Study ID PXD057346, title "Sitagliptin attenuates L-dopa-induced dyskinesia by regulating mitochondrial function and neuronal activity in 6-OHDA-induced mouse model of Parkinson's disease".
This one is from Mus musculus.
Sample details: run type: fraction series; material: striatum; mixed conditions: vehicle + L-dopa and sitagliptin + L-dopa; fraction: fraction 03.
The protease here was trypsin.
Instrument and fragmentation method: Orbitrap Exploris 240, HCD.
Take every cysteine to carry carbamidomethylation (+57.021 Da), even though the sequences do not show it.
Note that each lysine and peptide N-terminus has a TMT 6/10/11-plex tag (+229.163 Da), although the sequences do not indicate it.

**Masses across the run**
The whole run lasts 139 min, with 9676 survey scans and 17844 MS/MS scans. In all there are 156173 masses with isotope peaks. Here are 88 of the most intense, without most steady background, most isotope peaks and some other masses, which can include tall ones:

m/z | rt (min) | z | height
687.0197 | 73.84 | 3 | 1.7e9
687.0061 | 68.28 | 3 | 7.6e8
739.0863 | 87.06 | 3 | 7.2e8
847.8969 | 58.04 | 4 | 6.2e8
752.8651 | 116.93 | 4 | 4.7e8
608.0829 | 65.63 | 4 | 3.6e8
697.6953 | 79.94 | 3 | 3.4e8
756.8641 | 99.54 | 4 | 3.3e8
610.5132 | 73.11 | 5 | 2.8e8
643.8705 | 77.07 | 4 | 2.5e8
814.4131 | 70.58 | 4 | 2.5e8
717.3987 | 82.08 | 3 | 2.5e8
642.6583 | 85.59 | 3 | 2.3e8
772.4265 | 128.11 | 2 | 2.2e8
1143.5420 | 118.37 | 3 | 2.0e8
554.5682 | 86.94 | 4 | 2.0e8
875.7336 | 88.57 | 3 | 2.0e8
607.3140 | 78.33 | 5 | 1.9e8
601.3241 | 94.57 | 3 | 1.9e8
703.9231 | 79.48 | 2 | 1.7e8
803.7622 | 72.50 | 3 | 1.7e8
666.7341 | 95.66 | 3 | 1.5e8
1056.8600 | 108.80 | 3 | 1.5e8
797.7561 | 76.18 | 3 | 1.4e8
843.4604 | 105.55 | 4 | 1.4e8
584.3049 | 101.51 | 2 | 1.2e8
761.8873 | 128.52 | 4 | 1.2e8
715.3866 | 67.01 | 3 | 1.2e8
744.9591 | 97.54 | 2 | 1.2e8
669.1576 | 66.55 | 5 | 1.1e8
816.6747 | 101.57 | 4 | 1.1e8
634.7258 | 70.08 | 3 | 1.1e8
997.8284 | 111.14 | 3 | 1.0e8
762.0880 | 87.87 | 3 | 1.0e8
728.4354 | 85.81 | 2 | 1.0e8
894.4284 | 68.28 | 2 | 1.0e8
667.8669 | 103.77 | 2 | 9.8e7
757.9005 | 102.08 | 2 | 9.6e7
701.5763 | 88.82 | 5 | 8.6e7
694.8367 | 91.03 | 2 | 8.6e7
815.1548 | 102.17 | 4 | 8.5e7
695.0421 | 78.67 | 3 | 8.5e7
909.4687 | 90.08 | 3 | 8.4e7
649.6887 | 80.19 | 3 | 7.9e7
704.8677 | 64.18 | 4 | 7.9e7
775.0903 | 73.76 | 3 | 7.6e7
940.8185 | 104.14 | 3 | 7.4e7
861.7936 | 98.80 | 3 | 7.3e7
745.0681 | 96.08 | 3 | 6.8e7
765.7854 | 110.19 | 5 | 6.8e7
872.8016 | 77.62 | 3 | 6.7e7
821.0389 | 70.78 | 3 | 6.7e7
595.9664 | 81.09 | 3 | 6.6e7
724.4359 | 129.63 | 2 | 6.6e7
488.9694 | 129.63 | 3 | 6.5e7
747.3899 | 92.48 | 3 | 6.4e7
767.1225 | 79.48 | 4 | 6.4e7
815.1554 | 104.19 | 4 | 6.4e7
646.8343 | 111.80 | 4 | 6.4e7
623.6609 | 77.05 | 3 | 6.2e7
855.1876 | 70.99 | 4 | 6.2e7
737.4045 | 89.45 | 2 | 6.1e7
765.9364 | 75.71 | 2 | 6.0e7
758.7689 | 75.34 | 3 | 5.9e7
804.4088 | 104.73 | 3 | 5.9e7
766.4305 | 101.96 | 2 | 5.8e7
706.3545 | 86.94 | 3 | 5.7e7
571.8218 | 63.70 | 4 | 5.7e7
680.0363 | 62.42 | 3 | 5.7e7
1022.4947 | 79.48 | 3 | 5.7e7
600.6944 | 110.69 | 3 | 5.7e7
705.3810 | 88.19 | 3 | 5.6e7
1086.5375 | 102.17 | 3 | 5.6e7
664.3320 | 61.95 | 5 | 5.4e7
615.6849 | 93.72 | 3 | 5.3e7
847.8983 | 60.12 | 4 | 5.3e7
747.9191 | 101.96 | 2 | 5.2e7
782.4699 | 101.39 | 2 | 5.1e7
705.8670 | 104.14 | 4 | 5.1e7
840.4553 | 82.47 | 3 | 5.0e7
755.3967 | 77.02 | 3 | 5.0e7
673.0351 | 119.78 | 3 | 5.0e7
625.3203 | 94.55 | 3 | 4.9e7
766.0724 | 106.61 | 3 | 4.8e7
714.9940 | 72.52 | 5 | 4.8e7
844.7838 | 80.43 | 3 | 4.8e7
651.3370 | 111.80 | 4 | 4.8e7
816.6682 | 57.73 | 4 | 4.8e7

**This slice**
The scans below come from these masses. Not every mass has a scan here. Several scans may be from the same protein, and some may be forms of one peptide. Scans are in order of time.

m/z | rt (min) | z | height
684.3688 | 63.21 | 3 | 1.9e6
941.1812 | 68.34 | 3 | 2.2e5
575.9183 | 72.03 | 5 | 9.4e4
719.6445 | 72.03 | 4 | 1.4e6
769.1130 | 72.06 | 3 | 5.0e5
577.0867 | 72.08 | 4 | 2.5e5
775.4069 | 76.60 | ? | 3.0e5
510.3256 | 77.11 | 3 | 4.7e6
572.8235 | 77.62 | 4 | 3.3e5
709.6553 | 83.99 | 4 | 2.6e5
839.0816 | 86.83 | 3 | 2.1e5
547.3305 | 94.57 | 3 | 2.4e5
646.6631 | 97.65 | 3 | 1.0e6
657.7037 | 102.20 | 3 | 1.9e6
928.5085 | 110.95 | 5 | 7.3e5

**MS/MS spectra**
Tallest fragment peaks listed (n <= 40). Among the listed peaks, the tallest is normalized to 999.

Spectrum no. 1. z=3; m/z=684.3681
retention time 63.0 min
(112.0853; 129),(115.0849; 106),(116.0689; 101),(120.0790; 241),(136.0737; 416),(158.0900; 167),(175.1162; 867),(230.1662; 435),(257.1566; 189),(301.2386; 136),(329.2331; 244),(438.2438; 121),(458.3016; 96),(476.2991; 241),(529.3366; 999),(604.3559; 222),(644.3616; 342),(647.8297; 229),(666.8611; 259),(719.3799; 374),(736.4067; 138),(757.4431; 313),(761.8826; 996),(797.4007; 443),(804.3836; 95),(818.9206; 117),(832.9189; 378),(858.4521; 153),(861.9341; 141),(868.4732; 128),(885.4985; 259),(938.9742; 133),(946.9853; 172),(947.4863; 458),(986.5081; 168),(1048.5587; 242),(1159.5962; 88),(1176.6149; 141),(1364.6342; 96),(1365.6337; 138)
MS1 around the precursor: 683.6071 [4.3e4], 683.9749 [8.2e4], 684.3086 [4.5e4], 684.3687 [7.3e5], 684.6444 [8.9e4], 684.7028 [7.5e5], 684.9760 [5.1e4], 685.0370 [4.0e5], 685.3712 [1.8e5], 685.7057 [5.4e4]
Fragment annotation:
  112.0853 Imm-R-NH3
  120.0790 Imm-F
  136.0737 Imm-Y
  158.0900 y1-NH3
  175.1162 y1
  230.1662 intact tag
  257.1566 y2-NH3
  301.2386 a1
  329.2331 b1
  438.2438 b5++
  458.3016 y4
  476.2991 b2
  529.3366 y5
  604.3559 b3
  644.3616 y6
  647.8297 b8++
  666.8611 y11++
  719.3799 b4
  757.4431 y7
  761.8826 b10++
  797.4007 b11++
  832.9189 b12++
  858.4521 b5-NH3
  861.9341 y14++
  868.4732 y8-NH3
  885.4985 y8
  986.5081 b6-NH3
  1048.5587 y9
  1159.5962 y10-NH3
  1176.6149 y10
ID: VFQDRQYQIDAAIVR, secure, 99%
Source protein: Cullin-4A (Cul4a, Q3TCH7) (or a close relative)

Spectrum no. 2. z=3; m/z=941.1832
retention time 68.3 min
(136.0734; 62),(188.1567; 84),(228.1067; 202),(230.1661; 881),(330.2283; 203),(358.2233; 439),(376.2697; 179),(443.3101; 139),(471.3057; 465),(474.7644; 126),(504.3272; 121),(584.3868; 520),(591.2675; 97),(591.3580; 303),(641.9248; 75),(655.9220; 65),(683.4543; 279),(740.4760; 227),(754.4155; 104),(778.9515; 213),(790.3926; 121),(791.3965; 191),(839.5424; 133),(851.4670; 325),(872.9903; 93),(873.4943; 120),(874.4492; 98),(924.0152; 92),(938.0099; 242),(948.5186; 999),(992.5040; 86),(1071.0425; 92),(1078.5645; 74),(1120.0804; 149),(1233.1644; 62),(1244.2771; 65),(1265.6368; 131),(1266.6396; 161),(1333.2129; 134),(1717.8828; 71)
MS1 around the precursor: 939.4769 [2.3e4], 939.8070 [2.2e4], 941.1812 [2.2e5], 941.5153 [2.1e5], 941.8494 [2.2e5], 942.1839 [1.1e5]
Fragment annotation:
  136.0734 Imm-Y
  230.1661 intact tag
  330.2283 a1
  358.2233 b1
  376.2697 y1
  443.3101 a2
  471.3057 b2
  474.7644 y6++
  504.3272 y2
  584.3868 b3
  591.3580 y3
  655.9220 b8++
  683.4543 b4
  740.4760 b5
  754.4155 y4
  778.9515 b10++
  839.5424 b6
  851.4670 y5
  872.9903 b12++
  873.4943 b12++ iso1
  948.5186 y6
  1265.6368 y9
  1266.6396 y9 iso1
ID: QLIVGVNKMDSTEPPYSQK, secure, 99%
Source protein: Elongation factor 1-alpha 1 (Eef1a1, P10126)

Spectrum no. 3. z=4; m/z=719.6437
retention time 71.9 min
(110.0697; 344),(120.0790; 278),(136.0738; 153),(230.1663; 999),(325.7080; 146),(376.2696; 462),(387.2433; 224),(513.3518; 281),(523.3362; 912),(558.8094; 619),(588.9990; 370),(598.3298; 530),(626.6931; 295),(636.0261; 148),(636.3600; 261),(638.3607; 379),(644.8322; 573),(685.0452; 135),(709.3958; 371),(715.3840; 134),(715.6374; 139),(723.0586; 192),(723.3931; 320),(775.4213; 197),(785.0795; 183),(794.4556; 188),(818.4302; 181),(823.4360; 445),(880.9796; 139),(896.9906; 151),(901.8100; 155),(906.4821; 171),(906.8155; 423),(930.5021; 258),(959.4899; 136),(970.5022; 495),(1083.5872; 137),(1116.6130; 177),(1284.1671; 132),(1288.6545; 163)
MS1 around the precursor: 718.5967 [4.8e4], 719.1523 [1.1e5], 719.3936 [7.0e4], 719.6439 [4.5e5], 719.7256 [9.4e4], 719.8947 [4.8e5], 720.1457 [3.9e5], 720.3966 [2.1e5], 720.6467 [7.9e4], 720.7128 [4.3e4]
Fragment annotation:
  120.0790 Imm-F
  230.1663 intact tag
  376.2696 y1
  387.2433 b3++
  523.3362 y2
  558.8094 b6++
  598.3298 b10+++
  636.0261 b11+++
  636.3600 b11+++ iso1
  638.3607 y3
  644.8322 b8++
  685.0452 b12+++
  709.3958 y4
  715.3840 p-NH3++++
  715.6374 p-NH3++++ iso1
  723.0586 b13+++
  723.3931 b13+++ iso1
  785.0795 b15+++
  794.4556 y9++
  823.4360 y5
  896.9906 b10++
  970.5022 y6
  1083.5872 y7
  1116.6130 b6
  1288.6545 b8
ID: GKEVEDGDKFIFNADFK, secure, 99%
Source protein: Cullin-4A (Cul4a, Q3TCH7)

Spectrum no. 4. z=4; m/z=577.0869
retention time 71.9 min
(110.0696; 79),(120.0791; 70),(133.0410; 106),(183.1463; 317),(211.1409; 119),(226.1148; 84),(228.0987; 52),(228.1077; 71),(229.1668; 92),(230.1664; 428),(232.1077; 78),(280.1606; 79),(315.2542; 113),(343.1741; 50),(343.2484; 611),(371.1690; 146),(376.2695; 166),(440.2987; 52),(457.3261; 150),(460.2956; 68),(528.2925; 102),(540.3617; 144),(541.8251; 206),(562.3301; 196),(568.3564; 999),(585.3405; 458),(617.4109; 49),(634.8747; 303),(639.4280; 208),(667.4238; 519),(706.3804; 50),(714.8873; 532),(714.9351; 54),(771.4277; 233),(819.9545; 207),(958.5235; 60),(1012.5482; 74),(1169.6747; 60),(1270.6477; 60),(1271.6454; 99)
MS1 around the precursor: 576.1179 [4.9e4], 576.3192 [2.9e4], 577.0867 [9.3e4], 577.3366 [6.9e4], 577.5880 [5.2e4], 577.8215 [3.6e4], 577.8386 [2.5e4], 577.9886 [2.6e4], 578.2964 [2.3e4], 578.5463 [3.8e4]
Fragment annotation:
  133.0410 Imm-C(cam)
  183.1463 int PL-CO
  211.1409 int PL
  226.1148 int PQ
  230.1664 intact tag
  315.2542 a1
  343.2484 b1
  371.1690 int PLC
  376.2695 y1
  440.2987 b2
  460.2956 y4++
  540.3617 a3
  541.8251 y5++
  562.3301 y3
  568.3564 b3
  585.3405 y6++
  634.8747 y7++
  639.4280 a4
  667.4238 b4
  706.3804 y8-NH3++
  714.8873 y8++
  771.4277 y9++
  819.9545 y10++
  1169.6747 y6
ID: IPQVPLCVSYKGEK, secure, 99%
Source protein: Bridge-like lipid transfer protein family member 2 (Bltp2, Q5SYL3)

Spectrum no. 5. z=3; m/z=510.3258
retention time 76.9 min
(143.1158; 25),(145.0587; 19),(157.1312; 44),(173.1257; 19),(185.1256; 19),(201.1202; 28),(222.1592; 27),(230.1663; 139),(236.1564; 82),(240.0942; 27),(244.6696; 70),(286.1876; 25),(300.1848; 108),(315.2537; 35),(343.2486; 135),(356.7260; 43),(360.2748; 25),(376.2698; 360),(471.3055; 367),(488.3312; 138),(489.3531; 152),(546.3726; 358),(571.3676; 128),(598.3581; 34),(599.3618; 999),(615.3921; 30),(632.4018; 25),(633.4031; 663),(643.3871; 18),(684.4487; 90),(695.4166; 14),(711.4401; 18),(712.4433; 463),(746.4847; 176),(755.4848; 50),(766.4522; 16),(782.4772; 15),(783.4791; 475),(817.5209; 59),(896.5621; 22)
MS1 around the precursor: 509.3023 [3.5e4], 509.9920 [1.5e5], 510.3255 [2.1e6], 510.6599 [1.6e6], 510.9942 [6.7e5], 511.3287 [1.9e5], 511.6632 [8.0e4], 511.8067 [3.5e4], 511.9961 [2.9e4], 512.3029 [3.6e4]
Fragment annotation:
  145.0587 int SG
  157.1312 int LA-CO
  173.1257 int IS-CO
  185.1256 int LA
  201.1202 int IS
  230.1663 intact tag
  315.2537 a1
  343.2486 b1
  376.2698 y1
  471.3055 b2
  489.3531 y2
  546.3726 y3
  571.3676 a3
  599.3618 b3
  615.3921 y4-H2O
  633.4031 y4
  684.4487 a4
  695.4166 b4-NH3
  712.4433 b4
  746.4847 y5
  755.4848 a5
  766.4522 b5-NH3
  783.4791 b5
  817.5209 y6
  896.5621 b6
ID: IQQLAISGLK, secure, 99%
Source protein: AP-3 complex subunit mu-2 (Ap3m2, Q8R2R9) (or a close relative)

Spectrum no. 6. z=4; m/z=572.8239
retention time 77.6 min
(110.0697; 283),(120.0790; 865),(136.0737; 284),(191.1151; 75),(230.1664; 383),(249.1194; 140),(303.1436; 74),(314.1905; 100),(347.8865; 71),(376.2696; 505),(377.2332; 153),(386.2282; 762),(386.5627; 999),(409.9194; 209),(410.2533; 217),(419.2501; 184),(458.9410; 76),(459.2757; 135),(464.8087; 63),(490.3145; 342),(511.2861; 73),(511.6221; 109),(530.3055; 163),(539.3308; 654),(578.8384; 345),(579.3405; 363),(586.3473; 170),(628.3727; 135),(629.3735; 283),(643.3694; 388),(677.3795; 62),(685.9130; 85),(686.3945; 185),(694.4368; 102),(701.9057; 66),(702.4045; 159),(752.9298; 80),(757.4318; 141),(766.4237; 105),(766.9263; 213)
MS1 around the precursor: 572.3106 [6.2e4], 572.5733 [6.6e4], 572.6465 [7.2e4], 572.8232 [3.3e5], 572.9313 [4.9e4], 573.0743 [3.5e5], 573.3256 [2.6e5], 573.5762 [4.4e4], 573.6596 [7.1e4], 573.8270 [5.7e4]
Fragment annotation:
  110.0697 Imm-H
  120.0790 Imm-F
  136.0737 Imm-Y
  230.1664 intact tag
  314.1905 b3++
  347.8865 b5+++
  376.2696 y1
  377.2332 b1
  386.2282 b6+++
  386.5627 b6+++ iso1
  419.2501 b7+++
  490.3145 b2
  511.2861 b9+++
  511.6221 b9+++ iso1
  530.3055 int GKD
  539.3308 y2
  578.8384 b6++
  579.3405 b6++ iso1
  628.3727 b7++
  629.3735 int GKDV
  686.3945 y3
  701.9057 b8++
  757.4318 y4
  766.4237 b9++
ID: FIHGKDVFEAFYK, secure, 99%
Source protein: Cullin-4A (Cul4a, Q3TCH7)

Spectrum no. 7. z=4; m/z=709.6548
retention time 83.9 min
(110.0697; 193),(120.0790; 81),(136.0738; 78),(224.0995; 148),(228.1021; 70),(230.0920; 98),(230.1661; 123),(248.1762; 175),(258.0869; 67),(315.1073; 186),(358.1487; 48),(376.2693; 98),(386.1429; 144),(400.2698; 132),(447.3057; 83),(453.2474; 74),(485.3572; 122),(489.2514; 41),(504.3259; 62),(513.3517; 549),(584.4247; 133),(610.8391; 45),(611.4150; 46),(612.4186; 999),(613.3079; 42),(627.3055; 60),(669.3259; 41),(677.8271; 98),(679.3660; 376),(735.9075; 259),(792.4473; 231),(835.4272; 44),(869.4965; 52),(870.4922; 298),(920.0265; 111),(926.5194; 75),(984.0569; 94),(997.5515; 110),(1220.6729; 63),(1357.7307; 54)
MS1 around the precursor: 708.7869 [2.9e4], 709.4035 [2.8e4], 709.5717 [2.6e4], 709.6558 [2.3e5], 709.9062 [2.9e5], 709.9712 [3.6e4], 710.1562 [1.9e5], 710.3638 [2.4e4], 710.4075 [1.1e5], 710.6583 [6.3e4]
Fragment annotation: no assignments
ID: not identified

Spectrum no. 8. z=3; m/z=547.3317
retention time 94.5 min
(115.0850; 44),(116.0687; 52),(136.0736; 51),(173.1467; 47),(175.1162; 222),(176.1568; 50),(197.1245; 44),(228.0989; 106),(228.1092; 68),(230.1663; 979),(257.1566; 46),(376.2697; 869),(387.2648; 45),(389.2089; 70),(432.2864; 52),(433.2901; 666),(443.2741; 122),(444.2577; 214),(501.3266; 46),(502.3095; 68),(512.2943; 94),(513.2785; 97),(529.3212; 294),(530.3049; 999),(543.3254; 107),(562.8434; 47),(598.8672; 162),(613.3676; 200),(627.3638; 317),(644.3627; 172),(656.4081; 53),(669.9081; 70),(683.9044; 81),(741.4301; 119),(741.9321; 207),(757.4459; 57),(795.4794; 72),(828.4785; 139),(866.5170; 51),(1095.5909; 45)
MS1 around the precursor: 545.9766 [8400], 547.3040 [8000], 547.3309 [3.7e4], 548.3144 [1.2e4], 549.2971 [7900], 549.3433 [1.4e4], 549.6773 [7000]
Fragment annotation:
  175.1162 y1
  230.1663 intact tag
  257.1566 y2-NH3
  387.2648 y3
  444.2577 b2
  543.3254 b3
  562.8434 b9++
  598.8672 y11++
  627.3638 b10++
  644.3627 y6
  656.4081 b4
  683.9044 b11++
  757.4459 y7
  795.4794 b5-NH3
  828.4785 y8
  866.5170 b6-NH3
ID: VDVLRALGAEIVR, secure, 99%
Source protein: Cystathionine beta-synthase (Cbs, Q91WT9)

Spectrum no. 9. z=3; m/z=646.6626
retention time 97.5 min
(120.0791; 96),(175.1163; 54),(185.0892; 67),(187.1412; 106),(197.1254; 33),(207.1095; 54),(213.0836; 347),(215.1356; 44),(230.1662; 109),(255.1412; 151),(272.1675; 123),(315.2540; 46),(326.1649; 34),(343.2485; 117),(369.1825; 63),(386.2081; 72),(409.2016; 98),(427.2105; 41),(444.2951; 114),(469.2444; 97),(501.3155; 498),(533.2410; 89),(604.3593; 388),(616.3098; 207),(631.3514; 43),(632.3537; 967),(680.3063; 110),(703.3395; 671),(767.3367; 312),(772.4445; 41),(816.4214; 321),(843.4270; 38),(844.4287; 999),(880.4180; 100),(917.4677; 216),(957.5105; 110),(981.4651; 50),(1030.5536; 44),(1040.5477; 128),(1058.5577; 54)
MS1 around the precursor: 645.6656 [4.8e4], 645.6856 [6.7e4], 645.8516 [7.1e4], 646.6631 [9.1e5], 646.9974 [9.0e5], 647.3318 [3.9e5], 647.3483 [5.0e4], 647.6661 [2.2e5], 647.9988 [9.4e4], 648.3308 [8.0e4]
Fragment annotation:
  120.0791 Imm-F
  175.1163 y1
  185.0892 int PD-CO
  187.1412 int LT-CO
  197.1254 int LT-H2O
  213.0836 int PD
  215.1356 int LT
  230.1662 intact tag
  255.1412 y2-NH3
  272.1675 y2
  315.2540 a1
  326.1649 int PDL
  343.2485 b1
  369.1825 y3-NH3
  386.2081 y3
  427.2105 int PDLT
  444.2951 b2
  469.2444 y4-CH4SO
  501.3155 b3
  533.2410 y4
  604.3593 a4
  616.3098 y5-CH4SO
  632.3537 b4
  680.3063 y5
  703.3395 y6-CH4SO
  767.3367 y6
  816.4214 y7-CH4SO
  844.4287 b6
  880.4180 y7
  917.4677 y8-CH4SO
  957.5105 b7
  981.4651 y8
  1030.5536 y9-CH4SO
  1040.5477 b8-H2O
  1058.5577 b8
ID: LTGMPDLTLSFM[+15.9949]NPR, secure, 99%
Source protein: AP-3 complex subunit mu-2 (Ap3m2, Q8R2R9)

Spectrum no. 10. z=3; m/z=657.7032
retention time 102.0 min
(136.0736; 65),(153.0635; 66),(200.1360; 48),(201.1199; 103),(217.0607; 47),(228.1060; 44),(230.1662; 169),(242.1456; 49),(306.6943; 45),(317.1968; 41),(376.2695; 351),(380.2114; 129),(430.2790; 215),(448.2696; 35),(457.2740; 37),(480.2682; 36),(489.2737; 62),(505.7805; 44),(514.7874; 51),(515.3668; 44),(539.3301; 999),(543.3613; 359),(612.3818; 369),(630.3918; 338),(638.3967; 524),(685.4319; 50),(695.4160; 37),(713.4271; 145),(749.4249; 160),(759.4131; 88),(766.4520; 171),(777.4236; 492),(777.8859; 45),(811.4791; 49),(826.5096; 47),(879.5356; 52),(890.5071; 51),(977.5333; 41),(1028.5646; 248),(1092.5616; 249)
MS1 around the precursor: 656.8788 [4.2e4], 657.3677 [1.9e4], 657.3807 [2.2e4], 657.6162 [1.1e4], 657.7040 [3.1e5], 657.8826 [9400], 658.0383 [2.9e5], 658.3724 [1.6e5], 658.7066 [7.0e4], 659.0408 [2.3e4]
Fragment annotation:
  136.0736 Imm-Y
  201.1199 int LS
  230.1662 intact tag
  242.1456 int LQ
  317.1968 b1
  376.2695 y1
  430.2790 b2
  489.2737 y6-NH3++
  515.3668 a3
  539.3301 y2
  543.3613 b3
  612.3818 b4-H2O
  630.3918 b4
  638.3967 y3
  713.4271 b5-CH4SO
  749.4249 y4-NH3
  759.4131 b5-H2O
  766.4520 y4
  777.4236 b5
  826.5096 b6-CH4SO
  879.5356 y5
  890.5071 b6
  977.5333 y6-NH3
  1028.5646 b8-CH4SO
  1092.5616 b8
ID: SLLSM[+15.9949]LSDLQVYK, secure, 99%
Source protein: Cullin-4A (Cul4a, Q3TCH7)

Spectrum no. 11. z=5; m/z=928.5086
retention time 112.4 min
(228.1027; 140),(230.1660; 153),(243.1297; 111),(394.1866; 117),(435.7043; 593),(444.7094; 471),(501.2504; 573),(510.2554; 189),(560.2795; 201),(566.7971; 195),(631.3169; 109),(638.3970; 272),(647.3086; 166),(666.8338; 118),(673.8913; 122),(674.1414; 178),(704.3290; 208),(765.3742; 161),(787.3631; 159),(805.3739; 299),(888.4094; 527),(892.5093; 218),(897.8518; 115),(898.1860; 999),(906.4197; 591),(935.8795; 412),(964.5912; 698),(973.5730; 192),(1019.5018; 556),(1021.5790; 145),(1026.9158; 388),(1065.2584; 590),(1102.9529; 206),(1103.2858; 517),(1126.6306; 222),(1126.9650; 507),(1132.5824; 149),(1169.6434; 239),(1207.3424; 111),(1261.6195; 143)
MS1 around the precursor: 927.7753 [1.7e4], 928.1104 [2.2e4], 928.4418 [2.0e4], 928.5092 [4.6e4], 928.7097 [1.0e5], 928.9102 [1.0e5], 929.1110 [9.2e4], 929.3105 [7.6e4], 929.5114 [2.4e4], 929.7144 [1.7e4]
Fragment annotation:
  230.1660 intact tag
  243.1297 int LE
  560.2795 b4
  638.3970 y3
  647.3086 b5
  704.3290 b6
  787.3631 b7-H2O
  805.3739 b7
  888.4094 b8-H2O
  898.1860 y19+++
  906.4197 b8
  935.8795 y20+++
  964.5912 y12++
  973.5730 y21+++
  1019.5018 b9
  1026.9158 y22+++
  1065.2584 y23+++
  1102.9529 y24+++
  1103.2858 y24+++ iso1
  1126.6306 y25+++
  1126.9650 y25+++ iso1
  1132.5824 b10
  1169.6434 y26+++
  1207.3424 y27+++
  1261.6195 b11
ID: DGSASGTTLLEALDCILPPTRPTDKPLRLPLQDVYK, probable, 90%
Source protein: Elongation factor 1-alpha 1 (Eef1a1, P10126)

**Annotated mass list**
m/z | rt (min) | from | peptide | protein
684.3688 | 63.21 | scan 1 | VFQDRQYQIDAAIVR | Cul4a (or a close relative)
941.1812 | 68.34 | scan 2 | QLIVGVNKMDSTEPPYSQK | Eef1a1
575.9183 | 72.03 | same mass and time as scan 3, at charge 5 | GKEVEDGDKFIFNADFK | Cul4a
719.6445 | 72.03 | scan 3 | GKEVEDGDKFIFNADFK | Cul4a
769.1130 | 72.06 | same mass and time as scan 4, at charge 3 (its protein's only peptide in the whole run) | IPQVPLCVSYKGEK | Bltp2 (rests on one peptide)
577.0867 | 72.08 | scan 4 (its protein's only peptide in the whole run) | IPQVPLCVSYKGEK | Bltp2 (rests on one peptide)
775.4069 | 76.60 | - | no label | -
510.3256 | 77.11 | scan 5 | IQQLAISGLK | Ap3m2 (or a close relative)
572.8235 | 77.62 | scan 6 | FIHGKDVFEAFYK | Cul4a
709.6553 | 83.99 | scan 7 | no label | -
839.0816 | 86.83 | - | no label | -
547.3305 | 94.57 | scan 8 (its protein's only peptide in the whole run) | VDVLRALGAEIVR | Cbs (rests on one peptide)
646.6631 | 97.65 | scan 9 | LTGMPDLTLSFM[+15.9949]NPR | Ap3m2
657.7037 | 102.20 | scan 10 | SLLSM[+15.9949]LSDLQVYK | Cul4a
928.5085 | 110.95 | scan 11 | DGSASGTTLLEALDCILPPTRPTDKPLRLPLQDVYK | Eef1a1

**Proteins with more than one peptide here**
- Scans 1, 3, 6 and 10: 4 peptides of Cullin-4A (Cul4a, Q3TCH7). These scans cover residues 216-228, 442-454, 645-661 and 688-702 of its 759 residues. 1 of the peptides could also come from a close relative.
- Scans 2 and 11: 2 peptides of Elongation factor 1-alpha 1 (Eef1a1, P10126). These scans cover residues 147-165 and 220-255 of its 462 residues.
- Scans 5 and 9: 2 peptides of AP-3 complex subunit mu-2 (Ap3m2, Q8R2R9). These scans cover residues 212-226 and 379-388 of its 418 residues. 1 of the peptides could also come from a close relative.